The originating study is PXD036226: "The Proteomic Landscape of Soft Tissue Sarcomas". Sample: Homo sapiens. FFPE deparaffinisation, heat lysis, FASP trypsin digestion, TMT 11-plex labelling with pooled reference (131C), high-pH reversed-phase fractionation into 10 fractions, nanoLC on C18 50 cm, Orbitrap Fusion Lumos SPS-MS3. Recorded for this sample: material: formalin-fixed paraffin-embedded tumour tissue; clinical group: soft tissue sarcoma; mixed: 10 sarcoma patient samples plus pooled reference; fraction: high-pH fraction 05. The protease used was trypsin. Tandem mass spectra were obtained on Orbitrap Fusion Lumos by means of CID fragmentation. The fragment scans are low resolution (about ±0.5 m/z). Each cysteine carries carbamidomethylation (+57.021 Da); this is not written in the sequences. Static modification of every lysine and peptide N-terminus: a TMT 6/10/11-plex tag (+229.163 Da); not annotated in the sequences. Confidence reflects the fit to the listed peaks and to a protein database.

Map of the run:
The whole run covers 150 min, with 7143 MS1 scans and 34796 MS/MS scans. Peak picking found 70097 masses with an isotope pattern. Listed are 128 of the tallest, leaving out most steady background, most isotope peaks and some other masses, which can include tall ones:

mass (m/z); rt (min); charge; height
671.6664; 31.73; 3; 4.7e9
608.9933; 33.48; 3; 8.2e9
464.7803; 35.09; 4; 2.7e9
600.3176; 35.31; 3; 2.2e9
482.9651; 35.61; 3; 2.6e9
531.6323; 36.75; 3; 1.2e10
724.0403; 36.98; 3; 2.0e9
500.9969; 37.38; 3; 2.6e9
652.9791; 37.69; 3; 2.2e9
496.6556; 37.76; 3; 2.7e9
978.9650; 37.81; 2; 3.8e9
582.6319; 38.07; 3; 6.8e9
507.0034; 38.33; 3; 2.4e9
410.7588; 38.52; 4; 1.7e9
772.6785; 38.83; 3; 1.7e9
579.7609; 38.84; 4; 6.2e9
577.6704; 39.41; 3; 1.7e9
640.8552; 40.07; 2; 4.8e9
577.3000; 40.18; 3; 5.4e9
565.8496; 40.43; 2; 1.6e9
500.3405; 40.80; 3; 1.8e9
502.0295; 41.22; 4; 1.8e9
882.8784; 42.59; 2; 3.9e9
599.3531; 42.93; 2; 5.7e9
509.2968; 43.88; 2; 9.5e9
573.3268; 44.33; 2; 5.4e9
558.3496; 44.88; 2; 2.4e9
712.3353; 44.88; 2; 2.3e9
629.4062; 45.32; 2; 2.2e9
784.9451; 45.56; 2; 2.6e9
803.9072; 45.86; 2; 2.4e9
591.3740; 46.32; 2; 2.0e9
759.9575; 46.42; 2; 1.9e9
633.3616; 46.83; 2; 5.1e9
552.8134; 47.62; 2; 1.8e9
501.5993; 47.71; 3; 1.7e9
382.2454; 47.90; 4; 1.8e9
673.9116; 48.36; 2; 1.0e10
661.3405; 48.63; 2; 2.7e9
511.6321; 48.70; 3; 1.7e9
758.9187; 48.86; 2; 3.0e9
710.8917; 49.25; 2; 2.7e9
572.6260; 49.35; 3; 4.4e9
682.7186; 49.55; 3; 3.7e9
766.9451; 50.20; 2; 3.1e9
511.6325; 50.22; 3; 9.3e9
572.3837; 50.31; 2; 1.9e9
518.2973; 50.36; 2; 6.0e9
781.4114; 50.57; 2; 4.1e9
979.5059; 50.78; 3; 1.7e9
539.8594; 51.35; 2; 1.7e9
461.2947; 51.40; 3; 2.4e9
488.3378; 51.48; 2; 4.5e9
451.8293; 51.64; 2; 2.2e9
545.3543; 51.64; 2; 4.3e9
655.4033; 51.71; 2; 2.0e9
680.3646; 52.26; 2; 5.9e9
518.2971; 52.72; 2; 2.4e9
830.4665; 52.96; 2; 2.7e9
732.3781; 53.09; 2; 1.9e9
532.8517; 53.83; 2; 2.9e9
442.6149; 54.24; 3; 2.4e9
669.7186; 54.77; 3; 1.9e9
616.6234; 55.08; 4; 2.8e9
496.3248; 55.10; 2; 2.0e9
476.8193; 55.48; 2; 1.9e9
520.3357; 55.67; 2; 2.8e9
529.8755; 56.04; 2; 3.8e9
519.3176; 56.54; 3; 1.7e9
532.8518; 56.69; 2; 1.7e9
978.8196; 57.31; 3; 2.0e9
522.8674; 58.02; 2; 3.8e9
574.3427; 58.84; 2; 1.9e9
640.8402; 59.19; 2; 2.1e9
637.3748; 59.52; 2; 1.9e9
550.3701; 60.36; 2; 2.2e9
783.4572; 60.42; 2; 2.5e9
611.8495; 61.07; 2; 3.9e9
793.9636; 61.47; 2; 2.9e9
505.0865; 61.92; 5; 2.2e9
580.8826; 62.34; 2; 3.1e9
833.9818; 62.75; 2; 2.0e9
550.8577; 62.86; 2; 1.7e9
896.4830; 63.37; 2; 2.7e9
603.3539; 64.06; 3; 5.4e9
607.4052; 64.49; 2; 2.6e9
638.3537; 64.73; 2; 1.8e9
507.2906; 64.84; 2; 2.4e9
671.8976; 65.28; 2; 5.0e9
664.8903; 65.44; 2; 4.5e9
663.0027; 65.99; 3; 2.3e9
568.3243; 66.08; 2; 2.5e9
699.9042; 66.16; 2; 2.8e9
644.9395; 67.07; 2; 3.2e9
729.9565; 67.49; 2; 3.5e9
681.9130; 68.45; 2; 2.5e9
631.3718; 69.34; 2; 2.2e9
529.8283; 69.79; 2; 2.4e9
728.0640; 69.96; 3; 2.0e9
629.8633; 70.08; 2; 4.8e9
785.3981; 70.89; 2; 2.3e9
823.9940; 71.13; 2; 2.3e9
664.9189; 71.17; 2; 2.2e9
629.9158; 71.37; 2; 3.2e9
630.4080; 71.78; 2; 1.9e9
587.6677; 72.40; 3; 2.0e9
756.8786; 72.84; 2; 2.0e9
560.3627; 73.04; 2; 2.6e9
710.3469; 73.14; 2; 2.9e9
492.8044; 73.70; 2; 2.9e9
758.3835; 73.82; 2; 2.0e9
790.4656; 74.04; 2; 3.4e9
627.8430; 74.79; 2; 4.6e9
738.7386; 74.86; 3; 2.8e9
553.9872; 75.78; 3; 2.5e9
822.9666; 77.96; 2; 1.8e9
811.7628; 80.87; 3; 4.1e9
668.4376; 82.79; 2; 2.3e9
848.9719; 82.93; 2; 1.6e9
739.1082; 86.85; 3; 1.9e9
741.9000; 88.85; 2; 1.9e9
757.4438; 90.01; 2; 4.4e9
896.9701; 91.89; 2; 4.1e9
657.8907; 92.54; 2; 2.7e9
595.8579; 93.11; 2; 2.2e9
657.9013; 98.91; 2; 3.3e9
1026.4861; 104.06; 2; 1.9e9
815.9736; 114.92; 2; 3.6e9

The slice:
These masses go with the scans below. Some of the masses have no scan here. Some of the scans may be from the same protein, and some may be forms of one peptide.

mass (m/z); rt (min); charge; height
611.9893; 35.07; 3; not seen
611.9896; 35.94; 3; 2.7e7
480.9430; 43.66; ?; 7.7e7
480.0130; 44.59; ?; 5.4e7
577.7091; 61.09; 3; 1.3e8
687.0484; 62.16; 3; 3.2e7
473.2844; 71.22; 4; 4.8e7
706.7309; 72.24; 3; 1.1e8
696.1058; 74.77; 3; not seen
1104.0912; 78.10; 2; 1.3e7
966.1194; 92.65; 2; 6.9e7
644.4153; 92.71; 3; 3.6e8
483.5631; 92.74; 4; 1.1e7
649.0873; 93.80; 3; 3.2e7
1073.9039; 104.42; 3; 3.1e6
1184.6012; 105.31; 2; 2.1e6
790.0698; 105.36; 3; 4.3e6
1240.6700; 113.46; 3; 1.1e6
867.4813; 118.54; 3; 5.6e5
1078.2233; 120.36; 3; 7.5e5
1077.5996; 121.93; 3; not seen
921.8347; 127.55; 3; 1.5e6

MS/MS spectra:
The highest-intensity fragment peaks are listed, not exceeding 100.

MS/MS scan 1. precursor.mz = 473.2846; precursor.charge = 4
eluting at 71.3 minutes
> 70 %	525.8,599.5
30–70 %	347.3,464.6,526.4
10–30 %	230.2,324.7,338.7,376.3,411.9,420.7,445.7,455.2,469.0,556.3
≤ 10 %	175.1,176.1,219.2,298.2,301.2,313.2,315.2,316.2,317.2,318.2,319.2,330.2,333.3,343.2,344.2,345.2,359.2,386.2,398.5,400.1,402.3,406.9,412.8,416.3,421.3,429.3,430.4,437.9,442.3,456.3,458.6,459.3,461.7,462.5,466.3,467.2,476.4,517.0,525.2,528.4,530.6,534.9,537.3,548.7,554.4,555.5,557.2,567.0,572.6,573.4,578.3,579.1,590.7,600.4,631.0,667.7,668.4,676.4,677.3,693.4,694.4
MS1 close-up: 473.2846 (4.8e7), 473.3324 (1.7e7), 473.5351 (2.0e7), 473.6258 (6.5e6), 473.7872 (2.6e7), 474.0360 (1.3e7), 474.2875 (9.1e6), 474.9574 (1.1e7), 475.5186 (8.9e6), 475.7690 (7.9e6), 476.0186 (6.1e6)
Proposed peptide: unassigned

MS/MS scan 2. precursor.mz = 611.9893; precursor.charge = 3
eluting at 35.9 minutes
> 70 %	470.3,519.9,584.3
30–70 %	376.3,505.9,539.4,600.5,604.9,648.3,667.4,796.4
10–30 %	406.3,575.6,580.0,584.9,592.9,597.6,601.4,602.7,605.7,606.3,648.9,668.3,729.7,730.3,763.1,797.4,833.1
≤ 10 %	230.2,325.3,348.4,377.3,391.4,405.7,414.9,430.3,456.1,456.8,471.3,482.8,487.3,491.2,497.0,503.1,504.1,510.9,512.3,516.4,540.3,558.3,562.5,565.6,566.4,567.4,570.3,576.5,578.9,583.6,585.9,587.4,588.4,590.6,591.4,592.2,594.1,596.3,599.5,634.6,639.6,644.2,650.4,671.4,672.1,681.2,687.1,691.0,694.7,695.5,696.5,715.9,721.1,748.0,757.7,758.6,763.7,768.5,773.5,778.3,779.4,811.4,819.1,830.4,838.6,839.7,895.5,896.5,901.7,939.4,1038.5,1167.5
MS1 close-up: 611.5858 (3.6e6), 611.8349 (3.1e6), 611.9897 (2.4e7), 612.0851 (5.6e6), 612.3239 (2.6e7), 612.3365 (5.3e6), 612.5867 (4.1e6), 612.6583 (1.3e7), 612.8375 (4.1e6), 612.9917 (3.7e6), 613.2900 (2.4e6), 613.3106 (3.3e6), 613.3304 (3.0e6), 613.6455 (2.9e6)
Proposed peptide: AQ[+0.9840]HEDQVEQYK
Confidence: 0.95
Protein: Prelamin-A/C (LMNA, P02545)
Fragment annotation: 376.3 [y1] | 377.3 [y1 M+1] | 406.3 [b5^2] | 430.3 [b2] | 470.3 [b6^2] | 519.9 [b7^2] | 539.4 [y2] | 540.3 [y2 M+1] | 567.4 [b3] | 584.3 [b8^2] | 606.3 [p-H2O^3] | 648.3 [b9^2] | 650.4 [y3-NH3] | 667.4 [y3] | 668.3 [y3 M+1] | 696.5 [b4] | 729.7 [b10^2] | 796.4 [y4] | 797.4 [y4 M+1] | 811.4 [b5] | 895.5 [y5] | 896.5 [y5 M+1] | 939.4 [b6] | 1038.5 [b7] | 1167.5 [b8]

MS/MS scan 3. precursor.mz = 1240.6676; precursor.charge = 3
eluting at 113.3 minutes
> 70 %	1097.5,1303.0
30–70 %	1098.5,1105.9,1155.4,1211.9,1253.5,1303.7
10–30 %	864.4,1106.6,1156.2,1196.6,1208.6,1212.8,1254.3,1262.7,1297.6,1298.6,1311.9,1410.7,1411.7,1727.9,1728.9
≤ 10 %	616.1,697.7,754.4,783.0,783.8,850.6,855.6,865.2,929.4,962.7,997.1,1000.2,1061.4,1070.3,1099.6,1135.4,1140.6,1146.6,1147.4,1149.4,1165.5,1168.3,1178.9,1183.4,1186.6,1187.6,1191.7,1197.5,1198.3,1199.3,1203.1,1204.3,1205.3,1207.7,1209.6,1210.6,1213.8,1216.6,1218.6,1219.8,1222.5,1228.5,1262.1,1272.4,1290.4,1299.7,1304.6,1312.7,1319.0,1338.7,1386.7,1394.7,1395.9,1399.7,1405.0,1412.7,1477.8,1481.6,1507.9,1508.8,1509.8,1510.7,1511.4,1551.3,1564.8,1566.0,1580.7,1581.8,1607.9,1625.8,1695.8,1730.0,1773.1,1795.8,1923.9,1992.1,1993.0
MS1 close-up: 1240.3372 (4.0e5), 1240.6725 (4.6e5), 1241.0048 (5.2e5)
Proposed peptide: MKEIAEAYLGYPVTNAVITVPAYFNDSQR picked at isotope +1
Confidence: 0.75
Next best: MKEIAEAYLGYPVTN[+0.9840]AVITVPAYFNDSQR (0.10)
The extra dalton could be deamidation or an isotope peak.
Protein: Heat shock 70 kDa protein 1A (HSPA1A, P0DMV8)
Fragment annotation (top candidate): 754.4 [b9^2] | 864.4 [b11^2] | 929.4 [y7] | 1070.3 [b15^2] | 1097.5 [y9] | 1098.5 [y9 M+1] | 1105.9 [b16^2] | 1155.4 [b17^2] | 1196.6 [y10] | 1197.5 [y10 M+1] | 1211.9 [b18^2] | 1297.6 [y11] | 1298.6 [y11 M+1] | 1303.0 [b20-H2O^2] | 1311.9 [b20^2] | 1394.7 [b8] | 1395.9 [b22^2] | 1410.7 [y12] | 1411.7 [y12 M+1] | 1507.9 [b9] | 1508.8 [b9 M+1] | 1509.8 [y13] | 1510.7 [y13 M+1] | 1564.8 [b10] | 1566.0 [b10 M+1] | 1580.7 [y14] | 1607.9 [b25^2] | 1727.9 [b11] | 1728.9 [b11 M+1] | 1795.8 [y16] | 1992.1 [y18] | 1993.0 [y18 M+1]

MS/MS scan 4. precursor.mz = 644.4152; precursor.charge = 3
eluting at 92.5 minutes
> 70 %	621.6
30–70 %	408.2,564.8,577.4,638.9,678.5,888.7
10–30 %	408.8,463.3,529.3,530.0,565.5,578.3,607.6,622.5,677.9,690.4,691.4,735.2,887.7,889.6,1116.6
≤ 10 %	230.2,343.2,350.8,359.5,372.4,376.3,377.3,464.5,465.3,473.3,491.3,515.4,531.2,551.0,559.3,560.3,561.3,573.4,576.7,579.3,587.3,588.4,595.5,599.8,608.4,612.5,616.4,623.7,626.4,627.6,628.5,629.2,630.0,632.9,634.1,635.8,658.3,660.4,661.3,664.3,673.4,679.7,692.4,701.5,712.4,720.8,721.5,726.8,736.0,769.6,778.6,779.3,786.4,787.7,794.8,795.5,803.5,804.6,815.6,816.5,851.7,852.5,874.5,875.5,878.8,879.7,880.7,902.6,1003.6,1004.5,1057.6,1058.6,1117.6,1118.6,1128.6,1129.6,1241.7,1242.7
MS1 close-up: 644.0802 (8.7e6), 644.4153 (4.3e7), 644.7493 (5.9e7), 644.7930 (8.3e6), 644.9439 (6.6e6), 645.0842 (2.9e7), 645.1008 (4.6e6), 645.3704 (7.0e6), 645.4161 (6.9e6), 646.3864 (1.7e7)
Proposed peptide: LKDLEALLNSK
Confidence: 0.99
Protein: Prelamin-A/C (LMNA, P02545)
Fragment annotation: 350.8 [b2^2] | 376.3 [y1] | 377.3 [y1 M+1] | 408.2 [b3^2] | 463.3 [y2] | 529.3 [b5^2] | 560.3 [y3-NH3] | 561.3 [y3-NH3 M+1] | 564.8 [b6^2] | 577.4 [y3] | 578.3 [y3 M+1] | 612.5 [b7-H2O^2] | 616.4 [y9^2] | 621.6 [b7^2] | 673.4 [y4-NH3] | 677.9 [b8^2] | 690.4 [y4] | 691.4 [y4 M+1] | 735.2 [b9^2] | 778.6 [b10^2] | 803.5 [y5] | 804.6 [y5 M+1] | 815.6 [b3] | 816.5 [b3 M+1] | 874.5 [y6] | 875.5 [y6 M+1] | 1003.6 [y7] | 1004.5 [y7 M+1] | 1116.6 [y8] | 1117.6 [y8 M+1] | 1241.7 [b7] | 1242.7 [b7 M+1]

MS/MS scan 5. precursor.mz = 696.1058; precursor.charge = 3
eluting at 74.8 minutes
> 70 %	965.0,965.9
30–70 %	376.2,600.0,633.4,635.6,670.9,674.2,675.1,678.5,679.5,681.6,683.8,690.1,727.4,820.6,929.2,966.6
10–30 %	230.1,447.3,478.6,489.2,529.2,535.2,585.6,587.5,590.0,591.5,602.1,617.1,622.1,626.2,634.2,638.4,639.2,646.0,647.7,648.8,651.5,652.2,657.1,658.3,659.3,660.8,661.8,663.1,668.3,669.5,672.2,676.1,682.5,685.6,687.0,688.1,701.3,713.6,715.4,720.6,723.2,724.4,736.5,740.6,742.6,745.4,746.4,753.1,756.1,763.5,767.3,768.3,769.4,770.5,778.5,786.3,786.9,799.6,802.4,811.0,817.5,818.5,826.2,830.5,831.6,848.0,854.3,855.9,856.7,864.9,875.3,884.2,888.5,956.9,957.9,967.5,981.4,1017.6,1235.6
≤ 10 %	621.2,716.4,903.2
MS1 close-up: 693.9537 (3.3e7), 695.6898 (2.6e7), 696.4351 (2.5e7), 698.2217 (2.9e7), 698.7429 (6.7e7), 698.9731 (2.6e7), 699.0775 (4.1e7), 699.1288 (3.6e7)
Proposed peptide: none found

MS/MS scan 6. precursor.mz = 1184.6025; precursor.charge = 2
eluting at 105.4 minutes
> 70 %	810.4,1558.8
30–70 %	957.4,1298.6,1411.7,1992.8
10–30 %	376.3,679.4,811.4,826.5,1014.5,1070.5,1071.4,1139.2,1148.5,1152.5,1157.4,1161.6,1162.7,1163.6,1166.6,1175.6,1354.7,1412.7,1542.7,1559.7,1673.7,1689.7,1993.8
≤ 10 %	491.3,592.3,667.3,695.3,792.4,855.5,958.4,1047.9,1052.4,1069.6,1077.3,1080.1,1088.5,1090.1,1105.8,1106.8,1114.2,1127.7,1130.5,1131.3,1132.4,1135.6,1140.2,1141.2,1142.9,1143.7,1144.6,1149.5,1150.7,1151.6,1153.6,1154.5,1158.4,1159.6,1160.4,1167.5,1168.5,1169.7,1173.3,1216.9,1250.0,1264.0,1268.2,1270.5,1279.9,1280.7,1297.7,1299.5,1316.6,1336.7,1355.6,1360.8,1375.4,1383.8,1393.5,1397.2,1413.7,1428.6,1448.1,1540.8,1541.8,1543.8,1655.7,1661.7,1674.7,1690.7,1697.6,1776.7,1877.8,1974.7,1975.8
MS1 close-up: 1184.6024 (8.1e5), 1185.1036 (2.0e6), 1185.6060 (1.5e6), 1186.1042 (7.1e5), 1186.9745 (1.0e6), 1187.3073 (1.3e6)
Proposed peptide: TCGFDFGGNIIMFSTDK
Confidence: 0.99
Protein: Eukaryotic translation initiation factor 3 subunit I (EIF3I, Q13347)
Fragment annotation: 376.3 [y1] | 491.3 [y2] | 592.3 [y3] | 667.3 [a4] | 679.4 [y4] | 695.3 [b4] | 792.4 [b5-H2O] | 810.4 [b5] | 811.4 [b5 M+1] | 826.5 [y5] | 957.4 [y6 or b6] | 1014.5 [b7] | 1070.5 [y7] | 1166.6 [y8-NH3] | 1168.5 [b9-NH3] | 1175.6 [p-H2O^2] | 1297.7 [y9] | 1298.6 [b10] | 1299.5 [b10 M+1] | 1336.7 [y10-H2O] | 1354.7 [y10] | 1355.6 [y10 M+1] | 1411.7 [y11] | 1412.7 [y11 M+1] | 1540.8 [y12-H2O] | 1542.7 [b12] | 1543.8 [b12 M+1] | 1558.8 [y12] | 1559.7 [y12 M+1] | 1673.7 [y13] | 1674.7 [y13 M+1] | 1689.7 [b13] | 1690.7 [b13 M+1] | 1776.7 [b14] | 1992.8 [b16] | 1993.8 [b16 M+1]

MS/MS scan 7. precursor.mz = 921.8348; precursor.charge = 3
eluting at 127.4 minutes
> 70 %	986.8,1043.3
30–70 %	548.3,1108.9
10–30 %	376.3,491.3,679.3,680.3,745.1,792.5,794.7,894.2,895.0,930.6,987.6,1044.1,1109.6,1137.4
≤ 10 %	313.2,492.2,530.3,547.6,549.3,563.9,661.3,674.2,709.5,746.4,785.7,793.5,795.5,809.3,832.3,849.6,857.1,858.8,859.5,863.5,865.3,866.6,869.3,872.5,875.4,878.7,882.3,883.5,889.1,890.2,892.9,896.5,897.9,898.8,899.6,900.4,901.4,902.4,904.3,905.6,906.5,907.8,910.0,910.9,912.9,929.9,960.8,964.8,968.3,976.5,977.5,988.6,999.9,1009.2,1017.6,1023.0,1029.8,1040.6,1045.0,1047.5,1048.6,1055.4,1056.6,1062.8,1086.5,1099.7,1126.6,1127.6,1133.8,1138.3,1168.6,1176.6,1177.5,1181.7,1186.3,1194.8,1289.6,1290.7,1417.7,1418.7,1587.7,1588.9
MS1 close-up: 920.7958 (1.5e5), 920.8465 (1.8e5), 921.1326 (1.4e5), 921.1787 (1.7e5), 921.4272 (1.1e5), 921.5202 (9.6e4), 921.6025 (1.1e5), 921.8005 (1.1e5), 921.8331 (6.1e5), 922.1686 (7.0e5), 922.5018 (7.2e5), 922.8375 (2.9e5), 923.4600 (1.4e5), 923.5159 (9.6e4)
Proposed peptide: SIN[+0.9840]PDEAVAYGAAVQAAILMGDK
Confidence: 0.70
Next best: SINPDEAVAYGAAVQ[+0.9840]AAILMGDK (0.25)
The doubt is over which residue is modified.
Protein: Heat shock 70 kDa protein 1A (HSPA1A, P0DMV8) (or a close relative)
Fragment annotation (top candidate): 376.3 [y1] | 491.3 [y2] | 492.2 [y2 M+1] | 530.3 [y3-H2O] | 548.3 [y3] | 549.3 [y3 M+1] | 661.3 [y4-H2O] | 679.3 [y4] | 680.3 [y4 M+1] | 745.1 [b13^2] | 792.5 [y5] | 793.5 [y5 M+1] | 794.7 [b14^2] | 894.2 [b16^2] | 905.6 [y6] | 906.5 [y6 M+1] | 929.9 [b17^2] | 976.5 [y7] | 986.8 [b18^2] | 1043.3 [b19^2] | 1047.5 [y8] | 1056.6 [b8] | 1108.9 [b20^2] | 1137.4 [b21^2] | 1418.7 [b12] | 1588.9 [b14]

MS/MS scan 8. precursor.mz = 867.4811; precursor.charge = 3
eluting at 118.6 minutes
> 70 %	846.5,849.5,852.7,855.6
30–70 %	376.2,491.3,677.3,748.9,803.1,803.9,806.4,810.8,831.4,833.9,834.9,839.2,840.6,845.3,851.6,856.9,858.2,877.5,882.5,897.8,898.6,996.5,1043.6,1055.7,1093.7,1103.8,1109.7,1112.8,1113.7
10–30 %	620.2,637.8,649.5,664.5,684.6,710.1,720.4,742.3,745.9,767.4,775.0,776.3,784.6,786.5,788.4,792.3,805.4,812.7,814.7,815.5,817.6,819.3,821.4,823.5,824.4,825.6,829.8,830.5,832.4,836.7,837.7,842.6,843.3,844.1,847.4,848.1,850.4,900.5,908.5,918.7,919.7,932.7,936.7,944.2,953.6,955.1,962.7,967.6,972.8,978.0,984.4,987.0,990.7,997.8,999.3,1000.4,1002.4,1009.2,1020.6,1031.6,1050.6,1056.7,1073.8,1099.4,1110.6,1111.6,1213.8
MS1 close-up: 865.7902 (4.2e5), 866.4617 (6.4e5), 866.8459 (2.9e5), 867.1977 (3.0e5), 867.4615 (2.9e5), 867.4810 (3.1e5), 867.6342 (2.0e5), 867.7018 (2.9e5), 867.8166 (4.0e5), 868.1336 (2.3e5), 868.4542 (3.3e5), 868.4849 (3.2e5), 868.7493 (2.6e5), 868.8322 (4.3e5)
Proposed peptide: VAIAALEVLEEENLAEN[+0.9840]ADK
Confidence: 0.95
Protein: Ornithine aminotransferase, mitochondrial (OAT, P04181)
Fragment annotation: 376.2 [y1] | 491.3 [y2] | 677.3 [y4] | 684.6 [b11^2] | 748.9 [b12^2] | 788.4 [y5-H2O] | 803.1 [y12^2] | 806.4 [y5] | 852.7 [y13^2] | 877.5 [y6] | 962.7 [b16^2] | 1009.2 [y16^2] | 1055.7 [b18^2] | 1109.7 [b9] | 1110.6 [b9 M+1]

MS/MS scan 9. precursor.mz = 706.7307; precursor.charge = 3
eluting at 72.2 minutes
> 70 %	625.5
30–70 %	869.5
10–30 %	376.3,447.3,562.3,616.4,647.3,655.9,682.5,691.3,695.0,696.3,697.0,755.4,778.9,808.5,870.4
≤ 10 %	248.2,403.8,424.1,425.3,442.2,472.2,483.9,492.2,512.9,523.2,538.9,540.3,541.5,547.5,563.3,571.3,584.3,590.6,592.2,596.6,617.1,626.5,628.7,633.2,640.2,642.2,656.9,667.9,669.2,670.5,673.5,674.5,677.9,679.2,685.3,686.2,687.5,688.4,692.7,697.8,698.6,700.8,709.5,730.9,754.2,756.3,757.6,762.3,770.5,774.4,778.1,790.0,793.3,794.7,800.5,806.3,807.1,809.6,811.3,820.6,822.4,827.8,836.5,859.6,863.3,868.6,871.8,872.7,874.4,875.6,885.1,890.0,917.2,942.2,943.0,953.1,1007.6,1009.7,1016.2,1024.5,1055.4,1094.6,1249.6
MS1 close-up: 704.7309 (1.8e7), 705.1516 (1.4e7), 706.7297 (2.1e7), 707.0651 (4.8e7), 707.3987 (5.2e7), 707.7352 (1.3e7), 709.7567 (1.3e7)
Proposed peptide: NQVALNPQN[+0.9840]TVFDAK
Confidence: 0.95
Protein: Heat shock 70 kDa protein 1A (HSPA1A, P0DMV8)
Fragment annotation: 376.3 [y1] | 447.3 [y2] | 472.2 [b2] | 562.3 [y3] | 563.3 [y3 M+1] | 571.3 [b3] | 616.4 [y9-H2O^2] | 625.5 [y9^2] | 655.9 [b10^2] | 673.5 [y10-H2O^2] | 682.5 [y10^2] | 691.3 [y4-H2O] | 696.3 [b11-H2O^2] | 755.4 [b5] | 756.3 [b5 M+1] | 774.4 [y12^2] | 778.9 [b12^2] | 808.5 [y5] | 809.6 [y5 M+1] | 869.5 [b6] | 870.4 [b6 M+1] | 1024.5 [y7] | 1094.6 [b8] | 1249.6 [y9]

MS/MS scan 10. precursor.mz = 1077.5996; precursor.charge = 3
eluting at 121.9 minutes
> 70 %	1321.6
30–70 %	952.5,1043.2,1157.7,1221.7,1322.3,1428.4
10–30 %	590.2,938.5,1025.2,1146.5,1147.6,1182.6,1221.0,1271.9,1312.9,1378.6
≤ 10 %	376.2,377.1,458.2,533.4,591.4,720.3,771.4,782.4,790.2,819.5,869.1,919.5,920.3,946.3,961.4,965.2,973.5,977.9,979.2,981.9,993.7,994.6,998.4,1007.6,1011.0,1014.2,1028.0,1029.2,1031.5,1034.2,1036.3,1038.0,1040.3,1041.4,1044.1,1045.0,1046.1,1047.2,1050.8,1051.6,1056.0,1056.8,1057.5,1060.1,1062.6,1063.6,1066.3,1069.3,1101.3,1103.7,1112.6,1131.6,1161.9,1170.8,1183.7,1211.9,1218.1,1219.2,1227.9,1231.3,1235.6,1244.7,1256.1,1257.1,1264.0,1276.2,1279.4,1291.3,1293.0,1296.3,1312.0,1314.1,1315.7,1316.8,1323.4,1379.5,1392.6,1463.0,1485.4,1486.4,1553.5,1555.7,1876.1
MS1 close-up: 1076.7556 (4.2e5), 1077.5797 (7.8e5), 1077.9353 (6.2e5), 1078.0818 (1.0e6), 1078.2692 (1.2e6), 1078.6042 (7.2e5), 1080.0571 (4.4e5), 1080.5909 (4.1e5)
Proposed peptide: LYTLVTYVPVTTFKN[+0.9840]LQTVNVDEN
Confidence: 0.75
Next best: LYTLVTYVPVTTFKNLQ[+0.9840]TVNVDEN (0.20)
The doubt is over which residue is modified.
Protein: Large ribosomal subunit protein eL31 (RPL31, P62899)
Fragment annotation (top candidate): 377.1 [y3] | 458.2 [y4-H2O] | 590.2 [y5] | 720.3 [b4] | 790.2 [y7] | 819.5 [b5] | 1025.2 [y16^2] | 1031.5 [y9] | 1034.2 [b14-H2O^2] | 1043.2 [b14^2] | 1146.5 [y10] | 1147.6 [y10 M+1] | 1157.7 [b16^2] | 1182.6 [b8] | 1183.7 [b8 M+1] | 1221.7 [b17^2] | 1256.1 [y20^2] | 1271.9 [b18^2] | 1312.9 [y21^2] | 1321.6 [b19^2] | 1378.6 [b20^2 or b10] | 1485.4 [b22^2]

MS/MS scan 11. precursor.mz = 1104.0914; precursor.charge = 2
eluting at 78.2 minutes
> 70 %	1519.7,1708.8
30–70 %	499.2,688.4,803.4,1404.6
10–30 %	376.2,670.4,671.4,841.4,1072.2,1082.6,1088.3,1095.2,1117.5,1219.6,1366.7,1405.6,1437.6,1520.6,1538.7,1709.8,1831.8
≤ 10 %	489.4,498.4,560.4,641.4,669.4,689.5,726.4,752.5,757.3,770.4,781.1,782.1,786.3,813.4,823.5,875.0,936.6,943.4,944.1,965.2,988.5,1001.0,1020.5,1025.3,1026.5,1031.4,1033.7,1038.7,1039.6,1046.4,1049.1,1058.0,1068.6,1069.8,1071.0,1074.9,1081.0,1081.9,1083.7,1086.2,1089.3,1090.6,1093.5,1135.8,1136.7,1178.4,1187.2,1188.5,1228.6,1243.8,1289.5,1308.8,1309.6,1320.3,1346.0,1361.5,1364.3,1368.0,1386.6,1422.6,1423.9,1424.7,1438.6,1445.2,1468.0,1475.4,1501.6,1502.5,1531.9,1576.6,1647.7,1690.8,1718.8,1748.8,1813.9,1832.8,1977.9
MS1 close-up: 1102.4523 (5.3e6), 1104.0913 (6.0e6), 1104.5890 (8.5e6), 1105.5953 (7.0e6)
Proposed peptide: GPDGLTAFEATDN[+0.9840]QAIK
Confidence: 0.99
Protein: Myotrophin (MTPN, P58546)
Fragment annotation: 376.2 [y1] | 489.4 [y2] | 499.2 [b3] | 560.4 [y3] | 641.4 [a5] | 669.4 [b5] | 670.4 [y4-H2O] | 671.4 [y4-NH3] | 688.4 [y4] | 689.5 [y4 M+1] | 752.5 [b6-H2O] | 770.4 [b6] | 786.3 [y5-NH3] | 803.4 [y5] | 813.4 [a7] | 823.5 [b7-H2O] | 841.4 [b7] | 988.5 [b8] | 1090.6 [y8] | 1095.2 [p-H2O^2] | 1117.5 [b9] | 1188.5 [b10] | 1219.6 [y9] | 1289.5 [b11] | 1366.7 [y10] | 1386.6 [b12-H2O] | 1404.6 [b12] | 1405.6 [b12 M+1] | 1437.6 [y11] | 1438.6 [y11 M+1] | 1501.6 [b13-H2O] | 1502.5 [b13-H2O M+1] | 1519.7 [b13] | 1520.6 [b13 M+1] | 1538.7 [y12] | 1647.7 [b14] | 1708.8 [y14] | 1709.8 [y14 M+1] | 1718.8 [b15] | 1813.9 [b16-H2O] | 1831.8 [b16] | 1832.8 [b16 M+1]

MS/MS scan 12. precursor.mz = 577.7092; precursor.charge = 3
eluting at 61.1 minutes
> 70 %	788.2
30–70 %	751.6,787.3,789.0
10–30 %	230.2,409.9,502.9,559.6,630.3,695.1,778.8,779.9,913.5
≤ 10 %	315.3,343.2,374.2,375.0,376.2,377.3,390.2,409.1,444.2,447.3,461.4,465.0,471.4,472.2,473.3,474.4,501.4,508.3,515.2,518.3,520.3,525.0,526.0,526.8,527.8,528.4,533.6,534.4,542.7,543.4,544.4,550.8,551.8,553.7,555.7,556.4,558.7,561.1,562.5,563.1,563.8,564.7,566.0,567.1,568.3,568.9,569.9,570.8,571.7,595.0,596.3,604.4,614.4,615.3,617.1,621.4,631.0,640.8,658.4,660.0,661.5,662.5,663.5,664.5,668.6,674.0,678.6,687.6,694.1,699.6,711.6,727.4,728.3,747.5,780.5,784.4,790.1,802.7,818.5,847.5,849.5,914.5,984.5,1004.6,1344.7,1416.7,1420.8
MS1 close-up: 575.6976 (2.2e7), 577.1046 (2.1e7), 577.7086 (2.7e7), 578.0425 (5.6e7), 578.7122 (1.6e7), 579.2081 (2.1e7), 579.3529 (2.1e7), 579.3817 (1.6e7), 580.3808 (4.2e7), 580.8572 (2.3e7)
Proposed peptide: unidentified

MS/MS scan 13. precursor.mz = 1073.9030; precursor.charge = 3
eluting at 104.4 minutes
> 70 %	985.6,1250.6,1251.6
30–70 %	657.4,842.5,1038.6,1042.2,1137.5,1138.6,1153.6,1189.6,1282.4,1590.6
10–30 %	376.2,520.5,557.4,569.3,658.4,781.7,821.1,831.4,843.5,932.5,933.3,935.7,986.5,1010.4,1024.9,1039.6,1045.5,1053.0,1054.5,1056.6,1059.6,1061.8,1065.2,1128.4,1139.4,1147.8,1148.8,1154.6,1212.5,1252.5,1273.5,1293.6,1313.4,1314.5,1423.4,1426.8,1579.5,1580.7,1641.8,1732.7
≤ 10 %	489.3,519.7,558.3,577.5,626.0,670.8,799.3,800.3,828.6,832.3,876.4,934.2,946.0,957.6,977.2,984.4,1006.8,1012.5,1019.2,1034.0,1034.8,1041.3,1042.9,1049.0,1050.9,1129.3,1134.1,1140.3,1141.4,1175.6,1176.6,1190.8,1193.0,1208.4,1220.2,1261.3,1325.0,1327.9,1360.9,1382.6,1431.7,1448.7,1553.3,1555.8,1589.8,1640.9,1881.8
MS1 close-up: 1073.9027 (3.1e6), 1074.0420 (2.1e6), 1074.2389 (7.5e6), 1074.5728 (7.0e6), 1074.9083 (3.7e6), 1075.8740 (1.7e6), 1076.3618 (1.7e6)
Proposed peptide: TEFTQGMILPTMN[+0.9840]GESVDPVGQPALK
Confidence: 0.90
Protein: Activator of 90 kDa heat shock protein ATPase homolog 1 (AHSA1, O95433)
Fragment annotation: 376.2 [y1] | 489.3 [y2] | 577.5 [y9^2] | 657.4 [y4] | 658.4 [y4 M+1] | 821.1 [y14^2] | 842.5 [y6] | 843.5 [y6 M+1] | 876.4 [b14^2 or b6-NH3] | 984.4 [b16^2] | 985.6 [y17^2] | 1034.0 [b17^2] | 1038.6 [y8] | 1039.6 [y8 M+1] | 1042.2 [y18^2] | 1137.5 [b8] | 1138.6 [b8 M+1] | 1153.6 [y9] | 1154.6 [y9 M+1] | 1189.6 [b20^2] | 1193.0 [y21^2] | 1250.6 [b9] | 1251.6 [b9 M+1] | 1282.4 [b22^2] | 1431.7 [b11-NH3] | 1448.7 [b11] | 1640.9 [y14] | 1641.8 [y14 M+1]

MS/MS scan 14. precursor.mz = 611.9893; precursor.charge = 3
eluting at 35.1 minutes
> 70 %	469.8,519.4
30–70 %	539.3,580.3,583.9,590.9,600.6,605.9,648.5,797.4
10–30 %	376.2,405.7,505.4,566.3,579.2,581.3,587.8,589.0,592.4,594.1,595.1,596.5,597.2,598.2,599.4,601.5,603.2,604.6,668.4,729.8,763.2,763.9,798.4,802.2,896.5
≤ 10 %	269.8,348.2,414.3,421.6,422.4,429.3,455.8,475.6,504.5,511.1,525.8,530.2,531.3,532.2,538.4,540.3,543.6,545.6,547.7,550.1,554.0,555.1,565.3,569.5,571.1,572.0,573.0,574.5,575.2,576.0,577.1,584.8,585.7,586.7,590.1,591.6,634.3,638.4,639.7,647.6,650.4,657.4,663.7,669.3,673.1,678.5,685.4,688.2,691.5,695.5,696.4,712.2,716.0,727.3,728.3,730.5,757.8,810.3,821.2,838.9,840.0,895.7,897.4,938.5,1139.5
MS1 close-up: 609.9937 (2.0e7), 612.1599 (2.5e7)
The same precursor as scan 2. A modification may sit on another residue here, which would move the fragments between the two sites. Recurring here: that scan's b7^2, b8^2, b9^2, b10^2, y1 and y2.
Proposed peptide: AQHEDQVEQ[+0.9840]YK
Confidence: 0.99
Protein: Prelamin-A/C (LMNA, P02545)
Fragment annotation: 348.2 [b4^2] | 376.2 [y1] | 405.7 [b5^2] | 429.3 [b2] | 469.8 [b6^2] | 519.4 [b7^2] | 538.4 [a3] | 539.3 [y2] | 540.3 [y2 M+1] | 566.3 [b3] | 583.9 [b8^2] | 605.9 [p-H2O^3] | 648.5 [b9^2] | 650.4 [y3-H2O] | 668.4 [y3] | 669.3 [y3 M+1] | 729.8 [b10^2] | 797.4 [y4] | 798.4 [y4 M+1] | 810.3 [b5] | 896.5 [y5] | 897.4 [y5 M+1] | 938.5 [b6] | 1139.5 [y7]

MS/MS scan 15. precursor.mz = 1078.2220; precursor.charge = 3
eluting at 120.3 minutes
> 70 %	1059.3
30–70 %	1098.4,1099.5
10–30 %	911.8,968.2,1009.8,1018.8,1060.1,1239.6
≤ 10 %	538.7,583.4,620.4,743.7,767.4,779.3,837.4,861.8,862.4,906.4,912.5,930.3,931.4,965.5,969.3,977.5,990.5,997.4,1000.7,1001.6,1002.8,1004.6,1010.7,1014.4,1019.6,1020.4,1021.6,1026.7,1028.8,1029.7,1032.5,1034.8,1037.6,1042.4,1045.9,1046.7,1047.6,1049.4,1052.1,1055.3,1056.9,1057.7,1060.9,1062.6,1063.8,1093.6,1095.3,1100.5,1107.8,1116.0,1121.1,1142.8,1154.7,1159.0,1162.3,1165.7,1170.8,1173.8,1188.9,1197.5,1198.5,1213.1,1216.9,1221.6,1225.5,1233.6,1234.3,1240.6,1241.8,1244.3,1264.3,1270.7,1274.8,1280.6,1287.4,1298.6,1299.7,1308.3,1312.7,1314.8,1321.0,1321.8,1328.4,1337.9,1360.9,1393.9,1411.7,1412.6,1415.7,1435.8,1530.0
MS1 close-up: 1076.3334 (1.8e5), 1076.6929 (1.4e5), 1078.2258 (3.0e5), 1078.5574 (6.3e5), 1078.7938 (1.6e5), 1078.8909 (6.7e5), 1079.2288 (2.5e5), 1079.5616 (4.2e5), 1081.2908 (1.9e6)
Proposed peptide: EIAEAYLGYPVTN[+0.9840]AVITVPAYFN[+0.9840]DSQR
Confidence: 0.65
Next best: EIAEAYLGYPVTN[+0.9840]AVITVPAYFNDSQ[+0.9840]R (0.30)
The doubt is over which residue is modified.
Protein: Heat shock 70 kDa protein 1A (HSPA1A, P0DMV8)
Fragment annotation (top candidate): 767.4 [y6] | 906.4 [b6] | 911.8 [b15^2] | 968.2 [b16^2] | 997.4 [y18^2] | 1009.8 [b17-H2O^2] | 1018.8 [b17^2] | 1059.3 [b18-H2O^2] | 1098.4 [y9] | 1099.5 [y9 M+1] | 1197.5 [y10] | 1198.5 [y10 M+1] | 1221.6 [b9-H2O] | 1233.6 [b21^2] | 1239.6 [b9] | 1240.6 [b9 M+1] | 1280.6 [y11-H2O] | 1298.6 [y11] | 1299.7 [y11 M+1] | 1411.7 [y12] | 1412.6 [y12 M+1]

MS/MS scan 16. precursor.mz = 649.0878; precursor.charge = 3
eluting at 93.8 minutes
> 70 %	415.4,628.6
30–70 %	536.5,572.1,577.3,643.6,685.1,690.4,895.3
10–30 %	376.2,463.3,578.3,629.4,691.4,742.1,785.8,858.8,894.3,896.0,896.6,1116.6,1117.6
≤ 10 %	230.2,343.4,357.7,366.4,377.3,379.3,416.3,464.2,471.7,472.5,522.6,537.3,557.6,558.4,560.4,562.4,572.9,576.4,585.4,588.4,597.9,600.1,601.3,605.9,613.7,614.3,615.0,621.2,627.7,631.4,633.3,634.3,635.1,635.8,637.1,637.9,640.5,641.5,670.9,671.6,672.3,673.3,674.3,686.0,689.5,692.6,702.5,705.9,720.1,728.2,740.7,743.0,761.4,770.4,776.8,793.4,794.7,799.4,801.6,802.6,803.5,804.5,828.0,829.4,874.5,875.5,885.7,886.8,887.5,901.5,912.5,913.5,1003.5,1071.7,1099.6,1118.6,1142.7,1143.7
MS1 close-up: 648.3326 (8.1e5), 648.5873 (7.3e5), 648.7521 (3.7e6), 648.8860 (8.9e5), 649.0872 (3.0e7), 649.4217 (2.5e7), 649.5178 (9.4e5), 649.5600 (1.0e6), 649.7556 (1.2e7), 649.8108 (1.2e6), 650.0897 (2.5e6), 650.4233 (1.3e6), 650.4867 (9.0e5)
Proposed peptide: not identified

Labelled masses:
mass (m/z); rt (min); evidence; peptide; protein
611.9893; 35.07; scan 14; AQHEDQVEQ[+0.9840]YK; LMNA
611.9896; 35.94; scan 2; AQ[+0.9840]HEDQVEQYK; LMNA
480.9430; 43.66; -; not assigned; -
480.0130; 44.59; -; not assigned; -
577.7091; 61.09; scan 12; not assigned; -
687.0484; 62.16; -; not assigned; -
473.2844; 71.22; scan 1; not assigned; -
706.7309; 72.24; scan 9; NQVALNPQN[+0.9840]TVFDAK; HSPA1A
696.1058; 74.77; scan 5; not assigned; -
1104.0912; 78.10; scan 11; GPDGLTAFEATDN[+0.9840]QAIK; MTPN
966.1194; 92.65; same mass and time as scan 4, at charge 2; LKDLEALLNSK; LMNA
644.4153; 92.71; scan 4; LKDLEALLNSK; LMNA
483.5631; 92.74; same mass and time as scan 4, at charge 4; LKDLEALLNSK; LMNA
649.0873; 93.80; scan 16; not assigned; -
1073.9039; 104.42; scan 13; TEFTQGMILPTMN[+0.9840]GESVDPVGQPALK; AHSA1
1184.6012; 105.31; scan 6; TCGFDFGGNIIMFSTDK; EIF3I
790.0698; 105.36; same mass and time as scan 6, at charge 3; TCGFDFGGNIIMFSTDK; EIF3I
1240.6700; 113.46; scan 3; MKEIAEAYLGYPVTNAVITVPAYFNDSQR picked at isotope +1 (uncertain); HSPA1A
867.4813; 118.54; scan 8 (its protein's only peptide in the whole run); VAIAALEVLEEENLAEN[+0.9840]ADK; OAT (rests on one peptide)
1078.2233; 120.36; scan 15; EIAEAYLGYPVTN[+0.9840]AVITVPAYFN[+0.9840]DSQR (site uncertain); HSPA1A
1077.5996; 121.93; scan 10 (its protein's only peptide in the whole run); LYTLVTYVPVTTFKN[+0.9840]LQTVNVDEN (site uncertain); RPL31 (rests on one peptide)
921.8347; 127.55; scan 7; SIN[+0.9840]PDEAVAYGAAVQAAILMGDK (site uncertain); HSPA1A (or a close relative)

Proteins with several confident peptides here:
- Scans 2, 4 and 14: 2 peptides of Prelamin-A/C (LMNA, P02545). These scans cover residues 134-144 and 250-260 of its 664 residues.
- Scans 3, 7, 9 and 15: 4 peptides of Heat shock 70 kDa protein 1A (HSPA1A, P0DMV8). These scans cover residues 57-71, 127-155 and 362-384 of its 641 residues. 1 of the peptides could also come from a close relative.